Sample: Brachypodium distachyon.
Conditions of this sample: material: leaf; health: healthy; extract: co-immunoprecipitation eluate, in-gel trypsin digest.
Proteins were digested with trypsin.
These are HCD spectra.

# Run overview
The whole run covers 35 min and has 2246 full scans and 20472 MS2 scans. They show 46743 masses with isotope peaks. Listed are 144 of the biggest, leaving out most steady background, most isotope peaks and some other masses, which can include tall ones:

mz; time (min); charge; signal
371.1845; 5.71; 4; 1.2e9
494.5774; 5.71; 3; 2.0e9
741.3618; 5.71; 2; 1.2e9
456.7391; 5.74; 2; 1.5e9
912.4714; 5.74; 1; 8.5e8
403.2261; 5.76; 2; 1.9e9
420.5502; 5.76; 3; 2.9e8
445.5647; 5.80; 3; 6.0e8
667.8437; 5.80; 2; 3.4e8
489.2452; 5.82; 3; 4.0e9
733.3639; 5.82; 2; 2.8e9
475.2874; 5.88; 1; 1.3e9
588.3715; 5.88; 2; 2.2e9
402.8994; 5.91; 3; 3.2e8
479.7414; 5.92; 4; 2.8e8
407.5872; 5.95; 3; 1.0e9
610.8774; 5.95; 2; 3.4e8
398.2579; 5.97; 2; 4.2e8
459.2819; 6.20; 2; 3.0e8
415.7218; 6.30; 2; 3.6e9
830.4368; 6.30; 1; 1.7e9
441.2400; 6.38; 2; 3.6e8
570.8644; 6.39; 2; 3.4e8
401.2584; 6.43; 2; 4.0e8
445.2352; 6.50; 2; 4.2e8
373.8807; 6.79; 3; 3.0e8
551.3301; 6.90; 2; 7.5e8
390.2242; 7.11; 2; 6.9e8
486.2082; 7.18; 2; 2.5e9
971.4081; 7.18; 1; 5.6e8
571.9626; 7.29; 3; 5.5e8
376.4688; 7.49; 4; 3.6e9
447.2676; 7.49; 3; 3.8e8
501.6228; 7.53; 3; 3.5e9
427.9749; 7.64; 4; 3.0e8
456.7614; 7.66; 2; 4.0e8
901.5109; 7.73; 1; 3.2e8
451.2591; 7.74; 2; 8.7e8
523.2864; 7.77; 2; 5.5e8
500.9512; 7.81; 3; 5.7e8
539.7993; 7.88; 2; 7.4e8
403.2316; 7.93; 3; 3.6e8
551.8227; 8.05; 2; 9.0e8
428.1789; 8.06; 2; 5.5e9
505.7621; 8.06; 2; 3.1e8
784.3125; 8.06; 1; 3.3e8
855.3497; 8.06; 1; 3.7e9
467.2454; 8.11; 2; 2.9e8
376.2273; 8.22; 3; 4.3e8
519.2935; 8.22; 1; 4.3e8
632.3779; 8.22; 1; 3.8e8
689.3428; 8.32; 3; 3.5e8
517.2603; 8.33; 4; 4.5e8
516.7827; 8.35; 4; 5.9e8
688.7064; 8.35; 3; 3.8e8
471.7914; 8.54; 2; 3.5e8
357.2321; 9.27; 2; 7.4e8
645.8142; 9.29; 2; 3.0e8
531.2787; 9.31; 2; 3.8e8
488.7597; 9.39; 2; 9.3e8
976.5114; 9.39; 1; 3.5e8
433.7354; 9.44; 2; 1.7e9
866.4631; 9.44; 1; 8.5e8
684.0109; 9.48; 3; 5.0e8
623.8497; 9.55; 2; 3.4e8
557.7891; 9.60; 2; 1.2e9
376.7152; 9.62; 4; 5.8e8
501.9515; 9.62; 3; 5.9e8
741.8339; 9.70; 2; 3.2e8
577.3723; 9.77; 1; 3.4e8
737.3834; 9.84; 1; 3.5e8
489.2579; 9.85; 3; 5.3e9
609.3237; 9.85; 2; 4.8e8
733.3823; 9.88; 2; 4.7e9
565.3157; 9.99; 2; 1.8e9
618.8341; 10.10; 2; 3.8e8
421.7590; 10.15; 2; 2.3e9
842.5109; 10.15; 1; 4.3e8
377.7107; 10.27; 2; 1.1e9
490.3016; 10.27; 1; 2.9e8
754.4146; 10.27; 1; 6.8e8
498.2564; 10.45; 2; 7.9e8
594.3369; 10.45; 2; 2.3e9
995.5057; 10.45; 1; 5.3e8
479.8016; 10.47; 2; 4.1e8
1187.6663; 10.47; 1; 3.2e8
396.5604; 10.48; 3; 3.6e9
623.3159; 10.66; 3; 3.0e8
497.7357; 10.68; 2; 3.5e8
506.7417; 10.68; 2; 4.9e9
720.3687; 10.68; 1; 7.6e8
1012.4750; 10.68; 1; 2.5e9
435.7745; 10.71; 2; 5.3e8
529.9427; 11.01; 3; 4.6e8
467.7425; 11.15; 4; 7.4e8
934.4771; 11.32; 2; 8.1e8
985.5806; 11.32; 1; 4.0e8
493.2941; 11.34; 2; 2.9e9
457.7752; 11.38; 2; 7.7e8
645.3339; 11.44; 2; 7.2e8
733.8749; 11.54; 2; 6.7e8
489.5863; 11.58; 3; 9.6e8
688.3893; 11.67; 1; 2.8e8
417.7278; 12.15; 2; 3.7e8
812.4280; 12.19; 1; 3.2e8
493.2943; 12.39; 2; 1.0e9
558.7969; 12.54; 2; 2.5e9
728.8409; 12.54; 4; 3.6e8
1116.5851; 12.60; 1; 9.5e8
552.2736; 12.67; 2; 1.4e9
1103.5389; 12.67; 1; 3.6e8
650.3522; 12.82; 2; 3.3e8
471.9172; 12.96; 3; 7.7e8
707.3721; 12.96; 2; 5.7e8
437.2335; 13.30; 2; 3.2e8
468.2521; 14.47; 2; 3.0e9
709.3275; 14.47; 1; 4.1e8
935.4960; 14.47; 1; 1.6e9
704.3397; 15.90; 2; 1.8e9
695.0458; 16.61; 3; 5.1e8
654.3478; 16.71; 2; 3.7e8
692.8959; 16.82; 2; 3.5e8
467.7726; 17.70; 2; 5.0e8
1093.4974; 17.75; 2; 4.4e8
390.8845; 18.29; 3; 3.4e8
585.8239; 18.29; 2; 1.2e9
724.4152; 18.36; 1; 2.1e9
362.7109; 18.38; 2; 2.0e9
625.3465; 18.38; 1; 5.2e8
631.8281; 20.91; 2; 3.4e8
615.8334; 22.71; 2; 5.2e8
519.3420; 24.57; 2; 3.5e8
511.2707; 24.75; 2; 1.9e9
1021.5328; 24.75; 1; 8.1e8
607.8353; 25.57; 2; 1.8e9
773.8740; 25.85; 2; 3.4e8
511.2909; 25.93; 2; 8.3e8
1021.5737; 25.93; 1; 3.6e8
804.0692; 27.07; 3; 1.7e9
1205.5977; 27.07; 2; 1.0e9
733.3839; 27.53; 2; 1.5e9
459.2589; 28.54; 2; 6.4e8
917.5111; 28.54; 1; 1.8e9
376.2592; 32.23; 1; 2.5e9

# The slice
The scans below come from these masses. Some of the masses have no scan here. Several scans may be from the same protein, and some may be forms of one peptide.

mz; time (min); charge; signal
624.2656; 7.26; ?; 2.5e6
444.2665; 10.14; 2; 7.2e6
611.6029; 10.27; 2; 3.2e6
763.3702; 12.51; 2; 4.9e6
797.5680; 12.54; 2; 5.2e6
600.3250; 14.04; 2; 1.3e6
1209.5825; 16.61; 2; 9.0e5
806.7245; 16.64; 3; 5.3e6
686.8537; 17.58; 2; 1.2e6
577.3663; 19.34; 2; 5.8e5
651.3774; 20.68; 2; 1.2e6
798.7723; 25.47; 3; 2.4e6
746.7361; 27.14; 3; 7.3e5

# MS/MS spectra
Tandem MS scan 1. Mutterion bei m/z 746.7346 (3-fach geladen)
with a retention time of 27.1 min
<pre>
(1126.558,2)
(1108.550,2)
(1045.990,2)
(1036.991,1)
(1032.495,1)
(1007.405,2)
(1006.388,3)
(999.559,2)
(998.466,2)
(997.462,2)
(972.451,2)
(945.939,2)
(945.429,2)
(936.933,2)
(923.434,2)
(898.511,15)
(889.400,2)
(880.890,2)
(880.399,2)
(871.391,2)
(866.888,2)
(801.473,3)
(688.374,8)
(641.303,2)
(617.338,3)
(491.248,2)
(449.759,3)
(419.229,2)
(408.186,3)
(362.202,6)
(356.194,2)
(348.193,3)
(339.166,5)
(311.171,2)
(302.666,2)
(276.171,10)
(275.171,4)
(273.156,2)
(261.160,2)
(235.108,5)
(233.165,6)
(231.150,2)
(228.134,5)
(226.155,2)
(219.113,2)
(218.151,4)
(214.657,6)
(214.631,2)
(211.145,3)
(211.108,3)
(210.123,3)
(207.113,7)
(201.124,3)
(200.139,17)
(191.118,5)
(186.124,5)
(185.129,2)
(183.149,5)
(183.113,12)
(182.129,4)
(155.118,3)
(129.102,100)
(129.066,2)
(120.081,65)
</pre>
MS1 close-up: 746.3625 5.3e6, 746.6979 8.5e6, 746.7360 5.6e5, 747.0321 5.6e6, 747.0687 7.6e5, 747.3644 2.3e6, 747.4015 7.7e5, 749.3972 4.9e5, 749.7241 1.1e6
Peak annotations:
120.081,imm F
233.165,a(2)+
261.160,b(2)+
348.193,a(3)+
356.194,internal IQN
449.759,y(8)++
617.338,y(5)+
641.303,b(5)+
688.374,y(6)+
898.511,y(8)+
999.559,y(9)+
1108.550,b(10)-H2O+
1126.558,b(10)+
Best candidate: LFDHQLGLDSLTPIASIQNR (0.90)
Source protein: NAD-dependent epimerase/dehydratase domain-containing protein (LOC100839228, I1I6H2)

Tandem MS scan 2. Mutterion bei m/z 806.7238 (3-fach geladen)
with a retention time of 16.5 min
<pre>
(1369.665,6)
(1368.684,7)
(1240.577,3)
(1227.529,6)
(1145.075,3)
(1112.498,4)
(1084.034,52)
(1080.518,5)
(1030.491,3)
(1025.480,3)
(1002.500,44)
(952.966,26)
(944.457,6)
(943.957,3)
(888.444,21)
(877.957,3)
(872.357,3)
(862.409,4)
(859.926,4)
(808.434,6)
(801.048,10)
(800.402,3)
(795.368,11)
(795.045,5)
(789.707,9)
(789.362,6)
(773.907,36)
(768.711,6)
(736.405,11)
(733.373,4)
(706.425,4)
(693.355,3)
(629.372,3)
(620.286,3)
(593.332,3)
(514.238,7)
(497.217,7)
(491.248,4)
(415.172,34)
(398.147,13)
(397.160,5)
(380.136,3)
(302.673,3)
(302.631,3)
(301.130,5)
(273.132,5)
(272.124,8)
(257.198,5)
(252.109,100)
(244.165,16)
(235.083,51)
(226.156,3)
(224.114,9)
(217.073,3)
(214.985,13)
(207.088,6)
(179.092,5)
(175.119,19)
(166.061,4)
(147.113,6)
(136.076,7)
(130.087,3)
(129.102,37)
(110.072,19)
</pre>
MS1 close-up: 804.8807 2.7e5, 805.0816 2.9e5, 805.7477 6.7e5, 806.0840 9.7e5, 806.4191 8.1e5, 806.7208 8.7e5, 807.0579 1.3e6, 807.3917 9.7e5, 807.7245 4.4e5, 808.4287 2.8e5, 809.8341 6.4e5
Peak annotations:
110.072,imm H
136.076,imm Y
175.119,y(1)+
224.114,a(2)+
235.083,b(2)-NH3+
252.109,b(2)+
273.132,internal HY-CO
301.130,internal HY
397.160,b(3)-H2O+
398.147,b(3)-NH3+
415.172,b(3)+
497.217,b(4)-NH3+
514.238,b(4)+
629.372,y(5)+
768.711,y(20)+++
773.907,y(13)++
801.048,parent-NH3+++
859.926,y(15)++
872.357,b(8)+
888.444,y(16)++
943.957,y(17)-H2O++
944.457,y(17)-NH3++
952.966,y(17)++
1002.500,y(18)++
1084.034,y(19)++
Best candidate: NHYVEGGDAGNRENYINQLVR (0.90)
Source protein: Ribosomal protein L30 ferredoxin-like fold domain-containing protein (LOC100829357, I1J1I2)

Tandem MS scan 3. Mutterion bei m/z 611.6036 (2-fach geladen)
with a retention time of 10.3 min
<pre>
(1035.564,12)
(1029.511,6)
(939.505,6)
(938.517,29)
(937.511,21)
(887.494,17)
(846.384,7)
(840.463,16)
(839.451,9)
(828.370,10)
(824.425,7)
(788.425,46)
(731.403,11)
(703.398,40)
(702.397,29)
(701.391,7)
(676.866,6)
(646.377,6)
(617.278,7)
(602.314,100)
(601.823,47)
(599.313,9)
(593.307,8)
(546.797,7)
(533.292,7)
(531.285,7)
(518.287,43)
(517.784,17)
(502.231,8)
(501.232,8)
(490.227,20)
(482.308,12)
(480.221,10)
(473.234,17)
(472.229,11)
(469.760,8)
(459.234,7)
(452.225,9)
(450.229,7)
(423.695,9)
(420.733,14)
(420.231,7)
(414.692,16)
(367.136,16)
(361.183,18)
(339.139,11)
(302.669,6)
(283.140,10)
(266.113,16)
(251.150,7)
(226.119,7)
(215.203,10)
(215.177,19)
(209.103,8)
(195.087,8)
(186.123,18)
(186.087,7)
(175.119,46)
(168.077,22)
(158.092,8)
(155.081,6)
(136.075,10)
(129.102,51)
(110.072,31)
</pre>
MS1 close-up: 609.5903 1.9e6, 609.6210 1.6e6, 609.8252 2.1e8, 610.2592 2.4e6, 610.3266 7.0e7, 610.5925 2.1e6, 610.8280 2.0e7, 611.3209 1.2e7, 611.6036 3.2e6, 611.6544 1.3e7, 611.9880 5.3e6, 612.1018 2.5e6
Peak annotations: none
Best candidate: unassigned

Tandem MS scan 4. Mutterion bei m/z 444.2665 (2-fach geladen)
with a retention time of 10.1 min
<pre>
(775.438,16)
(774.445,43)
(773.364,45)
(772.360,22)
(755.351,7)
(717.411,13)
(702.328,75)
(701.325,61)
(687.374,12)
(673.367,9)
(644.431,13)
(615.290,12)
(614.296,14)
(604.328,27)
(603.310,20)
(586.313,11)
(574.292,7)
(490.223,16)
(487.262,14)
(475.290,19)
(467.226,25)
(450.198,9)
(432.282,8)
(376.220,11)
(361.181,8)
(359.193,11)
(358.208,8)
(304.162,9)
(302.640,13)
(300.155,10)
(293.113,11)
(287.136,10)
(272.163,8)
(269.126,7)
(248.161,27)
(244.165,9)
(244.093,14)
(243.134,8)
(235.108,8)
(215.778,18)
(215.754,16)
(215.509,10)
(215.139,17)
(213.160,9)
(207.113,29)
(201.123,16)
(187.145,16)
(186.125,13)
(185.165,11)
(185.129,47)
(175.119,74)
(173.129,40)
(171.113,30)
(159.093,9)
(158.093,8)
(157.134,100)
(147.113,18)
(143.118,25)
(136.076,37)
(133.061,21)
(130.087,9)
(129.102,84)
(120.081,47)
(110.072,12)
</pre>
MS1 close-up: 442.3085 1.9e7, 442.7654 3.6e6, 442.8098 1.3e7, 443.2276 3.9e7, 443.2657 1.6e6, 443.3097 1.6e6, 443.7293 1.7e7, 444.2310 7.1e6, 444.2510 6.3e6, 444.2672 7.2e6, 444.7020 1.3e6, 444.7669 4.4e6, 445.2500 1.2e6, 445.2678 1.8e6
Peak annotations:
129.102,y(1)-H2O+
130.087,y(1)-NH3+
143.118,a(2)+
147.113,y(1)+
171.113,b(2)+
248.161,y(2)+
358.208,y(3)-H2O+
359.193,y(3)-NH3+
376.220,y(3)+
475.290,y(4)+
586.313,y(5)-H2O+
604.328,y(5)+
717.411,y(6)+
774.445,y(7)+
Best candidate: LGLEVQTK (0.99)
Source protein: NAD-dependent epimerase/dehydratase domain-containing protein (LOC100839228, I1I6H2)

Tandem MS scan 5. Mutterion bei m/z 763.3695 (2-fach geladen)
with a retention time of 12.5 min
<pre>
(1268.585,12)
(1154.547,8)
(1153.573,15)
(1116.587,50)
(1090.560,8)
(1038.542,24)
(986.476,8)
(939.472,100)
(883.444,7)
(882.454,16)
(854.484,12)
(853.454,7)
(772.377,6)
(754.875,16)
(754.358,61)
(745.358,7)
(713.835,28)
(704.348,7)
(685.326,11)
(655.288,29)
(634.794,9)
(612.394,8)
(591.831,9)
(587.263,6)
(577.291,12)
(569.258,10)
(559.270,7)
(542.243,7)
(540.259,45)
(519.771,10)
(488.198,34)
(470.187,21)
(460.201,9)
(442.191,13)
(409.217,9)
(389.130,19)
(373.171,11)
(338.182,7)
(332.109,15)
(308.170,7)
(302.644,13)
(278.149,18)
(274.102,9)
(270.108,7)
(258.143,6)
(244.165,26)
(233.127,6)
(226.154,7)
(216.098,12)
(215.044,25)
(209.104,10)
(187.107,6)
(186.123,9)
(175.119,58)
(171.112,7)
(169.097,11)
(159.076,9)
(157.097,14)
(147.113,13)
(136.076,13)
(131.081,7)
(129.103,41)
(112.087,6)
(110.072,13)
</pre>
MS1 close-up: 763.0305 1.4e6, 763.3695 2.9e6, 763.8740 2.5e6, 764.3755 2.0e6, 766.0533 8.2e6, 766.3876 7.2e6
Peak annotations:
112.087,imm R-NH3
129.103,a(2)+
131.081,internal GT-CO
136.076,imm Y
157.097,b(2)+
159.076,internal GT
175.119,y(1)+
186.123,internal GK
258.143,b(3)+
274.102,internal GTD
332.109,internal TDD
338.182,y(2)+
373.171,b(4)+
389.130,internal GTDD
409.217,y(3)+
460.201,a(5)+
470.187,b(5)-H2O+
488.198,b(5)+
519.771,y(9)++
540.259,y(4)+
559.270,b(11)++
569.258,b(6)-H2O+
577.291,y(10)++
587.263,b(6)+
634.794,y(11)++
655.288,y(5)+
685.326,y(12)++
713.835,y(13)++
754.358,y(6)+
772.377,b(8)+
853.454,b(9)-H2O+
882.454,y(7)+
939.472,y(8)+
986.476,b(10)+
1038.542,y(9)+
1153.573,y(10)+
1268.585,y(11)+
Best candidate: VGTDDVGKVDMAYR (0.99)
Source protein: Alanine--tRNA ligase (LOC100837273, A0A0Q3FDV7)

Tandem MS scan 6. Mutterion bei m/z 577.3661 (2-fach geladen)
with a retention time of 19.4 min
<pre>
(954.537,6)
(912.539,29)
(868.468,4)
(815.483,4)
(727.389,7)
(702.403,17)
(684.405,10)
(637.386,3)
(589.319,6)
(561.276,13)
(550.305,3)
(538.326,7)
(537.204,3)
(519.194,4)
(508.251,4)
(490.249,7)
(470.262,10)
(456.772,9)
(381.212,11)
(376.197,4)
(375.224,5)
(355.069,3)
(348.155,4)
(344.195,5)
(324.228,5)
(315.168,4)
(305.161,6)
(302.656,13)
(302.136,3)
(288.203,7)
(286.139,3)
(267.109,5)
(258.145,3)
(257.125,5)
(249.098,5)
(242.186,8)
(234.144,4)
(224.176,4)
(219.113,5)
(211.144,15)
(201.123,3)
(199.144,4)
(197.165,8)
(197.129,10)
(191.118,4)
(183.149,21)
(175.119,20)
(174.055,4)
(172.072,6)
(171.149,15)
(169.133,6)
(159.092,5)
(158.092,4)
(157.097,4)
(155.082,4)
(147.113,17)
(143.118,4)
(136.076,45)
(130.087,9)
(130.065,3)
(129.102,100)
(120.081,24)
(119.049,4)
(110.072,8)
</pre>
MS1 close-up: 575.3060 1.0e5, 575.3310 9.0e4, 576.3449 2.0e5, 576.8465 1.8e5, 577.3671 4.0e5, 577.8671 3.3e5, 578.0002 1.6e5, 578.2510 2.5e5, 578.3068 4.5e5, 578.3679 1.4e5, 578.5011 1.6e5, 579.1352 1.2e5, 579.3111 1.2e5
Peak annotations:
129.102,y(1)-H2O+
130.087,y(1)-NH3+
147.113,y(1)+
224.176,b(2)-H2O+
242.186,b(2)+
258.145,y(2)-H2O+
324.228,b(6)-NH3++
375.224,y(3)+
456.772,y(8)++
490.249,y(4)+
538.326,internal PILVD
589.319,y(5)+
702.403,y(6)+
815.483,y(7)+
912.539,y(8)+
Best candidate: KIPILVDVEK (0.99)
Source protein: Carbohydrate kinase PfkB domain-containing protein (LOC100833701, I1I058)

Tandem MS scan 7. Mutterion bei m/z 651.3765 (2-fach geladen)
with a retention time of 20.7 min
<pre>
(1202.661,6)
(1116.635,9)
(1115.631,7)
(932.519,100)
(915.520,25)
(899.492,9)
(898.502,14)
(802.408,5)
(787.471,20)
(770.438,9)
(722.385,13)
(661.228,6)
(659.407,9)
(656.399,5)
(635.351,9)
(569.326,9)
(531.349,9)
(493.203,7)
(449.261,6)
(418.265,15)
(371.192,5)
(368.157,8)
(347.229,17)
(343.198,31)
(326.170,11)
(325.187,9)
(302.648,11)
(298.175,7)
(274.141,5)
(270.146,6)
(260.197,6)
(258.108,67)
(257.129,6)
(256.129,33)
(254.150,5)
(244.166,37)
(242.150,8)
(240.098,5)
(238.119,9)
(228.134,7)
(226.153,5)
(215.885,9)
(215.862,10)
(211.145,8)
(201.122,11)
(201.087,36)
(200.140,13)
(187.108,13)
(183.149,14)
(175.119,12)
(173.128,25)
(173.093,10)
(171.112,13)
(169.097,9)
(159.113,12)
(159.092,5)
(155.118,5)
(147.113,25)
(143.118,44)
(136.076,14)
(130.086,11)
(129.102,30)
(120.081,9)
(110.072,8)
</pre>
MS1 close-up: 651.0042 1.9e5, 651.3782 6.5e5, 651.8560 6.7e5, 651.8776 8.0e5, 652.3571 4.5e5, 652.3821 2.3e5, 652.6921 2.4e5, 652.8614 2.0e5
Peak annotations:
129.102,y(1)-H2O+
130.086,y(1)-NH3+
147.113,y(1)+
159.113,a(2)+
169.097,b(2)-H2O+
187.108,b(2)+
256.129,b(3)-H2O+
260.197,y(2)+
274.141,b(3)+
347.229,y(3)+
418.265,y(4)+
449.261,y(8)-H2O++
531.349,y(5)+
659.407,y(6)+
770.438,y(7)-NH3+
787.471,y(7)+
898.502,y(8)-NH3+
915.520,y(8)+
1115.631,y(10)+
1116.635,y(10)+ iso1
1202.661,y(11)+
Best candidate: VSSIQQQLASLK (0.99)
Source protein: Ribonuclease (LOC100843582, I1I4R5)

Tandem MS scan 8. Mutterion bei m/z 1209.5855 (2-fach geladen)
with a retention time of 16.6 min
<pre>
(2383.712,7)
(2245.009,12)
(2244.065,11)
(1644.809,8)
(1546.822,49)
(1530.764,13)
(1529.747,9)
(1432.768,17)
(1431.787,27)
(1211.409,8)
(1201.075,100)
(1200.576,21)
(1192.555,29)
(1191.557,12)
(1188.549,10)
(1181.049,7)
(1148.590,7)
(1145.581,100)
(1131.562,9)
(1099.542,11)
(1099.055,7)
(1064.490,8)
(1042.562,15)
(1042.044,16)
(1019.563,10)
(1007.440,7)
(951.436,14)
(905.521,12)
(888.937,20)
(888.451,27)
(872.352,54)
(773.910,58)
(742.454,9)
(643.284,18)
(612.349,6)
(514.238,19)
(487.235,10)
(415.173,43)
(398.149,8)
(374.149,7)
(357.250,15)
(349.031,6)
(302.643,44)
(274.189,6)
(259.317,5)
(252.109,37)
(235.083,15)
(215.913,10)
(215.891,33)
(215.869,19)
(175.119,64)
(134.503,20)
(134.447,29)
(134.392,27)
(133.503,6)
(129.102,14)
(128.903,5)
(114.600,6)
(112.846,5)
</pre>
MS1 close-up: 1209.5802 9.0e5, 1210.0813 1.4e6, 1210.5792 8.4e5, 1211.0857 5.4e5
The same neutral mass as scan 2, in a different charge state and at about the same time. The peaks in common include that scan's b(2)+, b(3)+, b(4)+, b(8)+, y(1)+, y(13)++ and y(16)++.
Peak annotations:
175.119,y(1)+
235.083,b(2)-NH3+
252.109,b(2)+
274.189,y(2)+
398.149,b(3)-NH3+
415.173,b(3)+
514.238,b(4)+
612.349,y(5)-NH3+
643.284,b(5)+
742.454,y(6)+
773.910,y(13)++
872.352,b(8)+
888.451,y(16)++
905.521,y(7)+
1007.440,b(18)-H2O++
1019.563,y(8)+
1064.490,b(19)-NH3++
1131.562,y(9)-NH3+
1148.590,y(9)+
1200.576,parent-H2O++
1201.075,parent-NH3++
1546.822,y(13)+
1644.809,y(14)-NH3+
2244.065,b(20)+
Best candidate: NHYVEGGDAGNRENYINQLVR (0.99)
Source protein: Ribosomal protein L30 ferredoxin-like fold domain-containing protein (LOC100829357, I1J1I2)

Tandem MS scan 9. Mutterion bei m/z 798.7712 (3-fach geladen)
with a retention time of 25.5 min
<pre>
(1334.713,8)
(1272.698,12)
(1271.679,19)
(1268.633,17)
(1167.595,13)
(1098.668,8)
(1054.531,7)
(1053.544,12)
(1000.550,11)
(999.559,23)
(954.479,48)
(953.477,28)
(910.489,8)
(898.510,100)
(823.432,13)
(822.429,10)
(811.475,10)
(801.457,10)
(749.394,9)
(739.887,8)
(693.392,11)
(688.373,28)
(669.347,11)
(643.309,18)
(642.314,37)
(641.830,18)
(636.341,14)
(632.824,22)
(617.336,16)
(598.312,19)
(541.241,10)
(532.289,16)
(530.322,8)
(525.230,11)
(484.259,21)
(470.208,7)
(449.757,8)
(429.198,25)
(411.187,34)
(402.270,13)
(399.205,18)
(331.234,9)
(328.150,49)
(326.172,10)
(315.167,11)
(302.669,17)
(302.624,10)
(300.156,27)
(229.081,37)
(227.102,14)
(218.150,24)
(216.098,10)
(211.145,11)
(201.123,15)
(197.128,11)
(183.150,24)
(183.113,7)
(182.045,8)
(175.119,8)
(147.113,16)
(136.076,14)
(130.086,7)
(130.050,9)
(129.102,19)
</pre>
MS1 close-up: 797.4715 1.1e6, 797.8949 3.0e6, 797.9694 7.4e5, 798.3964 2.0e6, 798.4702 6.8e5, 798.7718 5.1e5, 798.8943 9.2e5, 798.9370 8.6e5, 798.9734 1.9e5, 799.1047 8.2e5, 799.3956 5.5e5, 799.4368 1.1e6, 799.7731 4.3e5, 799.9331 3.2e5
Compared with scan 1, this peptide measures about 156.11 Da heavier. The peaks in common include that scan's y(5)+, y(6)+, y(8)+, y(8)++ and y(9)+.
Peak annotations:
175.119,y(1)+
326.172,b(5)-H2O++
399.205,b(6)++
449.757,y(8)++
484.259,b(8)++
532.289,b(4)+
598.312,b(10)++
617.336,y(5)+
632.824,b(11)-H2O++
641.830,b(11)++
669.347,b(5)+
688.373,y(6)+
739.887,b(13)-H2O++
801.457,y(7)+
898.510,y(8)+
910.489,b(7)+
999.559,y(9)+
Best candidate: RLFDHQLGLDSLTPIASIQNR (0.99)
Source protein: NAD-dependent epimerase/dehydratase domain-containing protein (LOC100839228, I1I6H2)

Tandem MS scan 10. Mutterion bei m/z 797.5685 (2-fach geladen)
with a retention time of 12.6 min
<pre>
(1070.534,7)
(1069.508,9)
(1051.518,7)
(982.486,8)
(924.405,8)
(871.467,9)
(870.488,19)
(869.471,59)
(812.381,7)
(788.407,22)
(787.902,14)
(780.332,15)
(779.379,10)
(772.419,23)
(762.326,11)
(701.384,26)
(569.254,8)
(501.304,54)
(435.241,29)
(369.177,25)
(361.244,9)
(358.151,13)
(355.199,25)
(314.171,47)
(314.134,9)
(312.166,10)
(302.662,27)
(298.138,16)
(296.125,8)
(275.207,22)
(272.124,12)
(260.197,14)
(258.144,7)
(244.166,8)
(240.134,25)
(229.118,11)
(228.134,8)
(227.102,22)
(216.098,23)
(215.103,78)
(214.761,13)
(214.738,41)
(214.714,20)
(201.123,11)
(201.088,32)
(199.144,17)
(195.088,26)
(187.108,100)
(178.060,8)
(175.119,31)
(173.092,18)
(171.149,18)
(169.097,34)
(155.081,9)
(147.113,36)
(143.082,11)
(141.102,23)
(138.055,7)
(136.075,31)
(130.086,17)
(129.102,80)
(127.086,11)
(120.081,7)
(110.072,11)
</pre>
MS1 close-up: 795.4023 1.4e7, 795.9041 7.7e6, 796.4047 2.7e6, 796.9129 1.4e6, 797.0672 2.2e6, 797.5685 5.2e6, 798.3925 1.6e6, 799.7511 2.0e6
Peak annotations: none
Best candidate: not identified

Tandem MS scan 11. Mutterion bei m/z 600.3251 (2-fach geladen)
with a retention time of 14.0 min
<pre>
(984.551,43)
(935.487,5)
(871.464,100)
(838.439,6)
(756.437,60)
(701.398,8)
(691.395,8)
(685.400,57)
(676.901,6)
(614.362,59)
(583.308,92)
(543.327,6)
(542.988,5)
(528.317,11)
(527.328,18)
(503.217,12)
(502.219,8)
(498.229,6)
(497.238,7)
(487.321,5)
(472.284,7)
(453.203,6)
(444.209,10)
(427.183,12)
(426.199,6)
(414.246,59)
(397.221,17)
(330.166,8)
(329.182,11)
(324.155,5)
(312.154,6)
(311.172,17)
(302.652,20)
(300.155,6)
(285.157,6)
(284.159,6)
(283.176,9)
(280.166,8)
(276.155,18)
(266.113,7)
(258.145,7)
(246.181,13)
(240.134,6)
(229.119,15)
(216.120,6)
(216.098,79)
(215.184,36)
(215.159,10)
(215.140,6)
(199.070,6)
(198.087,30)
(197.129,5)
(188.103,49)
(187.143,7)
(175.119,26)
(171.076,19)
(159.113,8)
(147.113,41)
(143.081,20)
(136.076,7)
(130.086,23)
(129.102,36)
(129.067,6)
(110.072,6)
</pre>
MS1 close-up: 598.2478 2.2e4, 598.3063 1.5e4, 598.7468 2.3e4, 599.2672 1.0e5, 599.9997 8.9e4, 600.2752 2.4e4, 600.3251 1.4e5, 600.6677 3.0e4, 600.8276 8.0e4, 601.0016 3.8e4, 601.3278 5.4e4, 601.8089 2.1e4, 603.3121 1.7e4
Peak annotations:
143.081,internal AA
175.119,y(1)+
187.143,internal TL-CO
188.103,a(2)+
197.129,internal TL-H2O
198.087,b(2)-H2O+
199.070,b(2)-NH3+
215.140,internal TL
216.098,b(2)+
229.119,internal LD
240.134,internal PAA
300.155,internal LDA
311.172,b(3)-H2O+
312.154,b(3)-NH3+
329.182,b(3)+
330.166,internal TLD
397.221,y(4)-NH3+
414.246,y(4)+
426.199,b(4)-H2O+
427.183,b(4)-NH3+
444.209,b(4)+
497.238,b(5)-H2O+
527.328,y(5)+
614.362,y(6)+
685.400,y(7)+
756.437,y(8)+
871.464,y(9)+
984.551,y(10)+
Best candidate: NTLDAASIPAAR (0.99)
Source protein: Alanine--tRNA ligase (LOC100837273, A0A0Q3FDV7)

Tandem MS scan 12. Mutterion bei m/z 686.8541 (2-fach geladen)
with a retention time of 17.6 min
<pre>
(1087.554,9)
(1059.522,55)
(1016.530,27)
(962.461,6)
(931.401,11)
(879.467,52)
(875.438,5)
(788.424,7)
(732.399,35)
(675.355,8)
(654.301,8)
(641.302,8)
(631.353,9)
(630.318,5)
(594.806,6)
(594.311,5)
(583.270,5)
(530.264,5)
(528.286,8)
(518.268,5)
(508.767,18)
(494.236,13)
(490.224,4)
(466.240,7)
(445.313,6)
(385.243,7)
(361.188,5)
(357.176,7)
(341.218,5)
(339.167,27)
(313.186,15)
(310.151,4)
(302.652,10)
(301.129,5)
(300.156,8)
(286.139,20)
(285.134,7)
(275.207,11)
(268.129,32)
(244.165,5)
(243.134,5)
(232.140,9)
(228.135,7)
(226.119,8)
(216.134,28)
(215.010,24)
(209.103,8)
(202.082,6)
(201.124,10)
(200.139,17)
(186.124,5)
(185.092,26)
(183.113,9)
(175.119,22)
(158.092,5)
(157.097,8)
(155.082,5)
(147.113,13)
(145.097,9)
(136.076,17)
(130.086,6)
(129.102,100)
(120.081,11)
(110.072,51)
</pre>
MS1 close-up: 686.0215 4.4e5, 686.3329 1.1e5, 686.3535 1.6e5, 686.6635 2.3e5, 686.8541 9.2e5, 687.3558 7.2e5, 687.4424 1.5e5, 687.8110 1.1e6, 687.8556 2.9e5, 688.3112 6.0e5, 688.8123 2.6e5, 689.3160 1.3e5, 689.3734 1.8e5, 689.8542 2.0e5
Peak annotations:
110.072,imm H
120.081,imm F
157.097,a(2)+
158.092,y(1)-NH3+
175.119,y(1)+
185.092,b(2)+
200.139,internal LN-CO
209.103,internal AH
228.135,internal LN
268.129,b(3)-H2O+
285.134,internal HF
286.139,b(3)+
310.151,internal TAH
339.167,b(4)-H2O+
357.176,b(4)+
466.240,a(5)+
494.236,b(5)+
508.767,y(9)++
518.268,y(5)+
594.806,y(11)++
631.353,y(6)+
641.302,b(6)+
732.399,y(7)+
879.467,y(8)+
1016.530,y(9)+
1087.554,y(10)+
Best candidate: (+42.01)-AATAHFTLNTGAR (0.99)
Source protein: NADP-dependent oxidoreductase domain-containing protein (LOC100822521, I1HTD2)

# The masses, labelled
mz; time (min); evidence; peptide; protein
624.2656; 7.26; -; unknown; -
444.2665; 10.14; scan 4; LGLEVQTK; NAD-dependent epimerase/dehydratase domain-containing protein (I1I6H2)
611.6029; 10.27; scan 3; unknown; -
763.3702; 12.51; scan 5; VGTDDVGKVDMAYR; Alanine--tRNA ligase (A0A0Q3FDV7)
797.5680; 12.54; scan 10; unknown; -
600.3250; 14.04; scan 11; NTLDAASIPAAR; Alanine--tRNA ligase (A0A0Q3FDV7)
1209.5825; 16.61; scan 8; NHYVEGGDAGNRENYINQLVR; Ribosomal protein L30 ferredoxin-like fold domain-containing protein (I1J1I2)
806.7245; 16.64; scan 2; NHYVEGGDAGNRENYINQLVR; Ribosomal protein L30 ferredoxin-like fold domain-containing protein (I1J1I2)
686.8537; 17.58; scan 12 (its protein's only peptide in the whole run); (+42.01)-AATAHFTLNTGAR; NADP-dependent oxidoreductase domain-containing protein (I1HTD2) (rests on one peptide)
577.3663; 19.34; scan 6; KIPILVDVEK; Carbohydrate kinase PfkB domain-containing protein (I1I058)
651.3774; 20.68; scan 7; VSSIQQQLASLK; Ribonuclease (I1I4R5)
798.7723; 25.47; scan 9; RLFDHQLGLDSLTPIASIQNR; NAD-dependent epimerase/dehydratase domain-containing protein (I1I6H2)
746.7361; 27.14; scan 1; LFDHQLGLDSLTPIASIQNR; NAD-dependent epimerase/dehydratase domain-containing protein (I1I6H2)

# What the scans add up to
- Scans 1, 4 and 9: 3 peptides of NAD-dependent epimerase/dehydratase domain-containing protein (LOC100839228, I1I6H2). These scans cover residues 126-146 and 403-410 of its 483 residues.
- Scans 5 and 11: 2 peptides of Alanine--tRNA ligase (LOC100837273, A0A0Q3FDV7). These scans cover residues 323-336 and 827-838 of its 993 residues.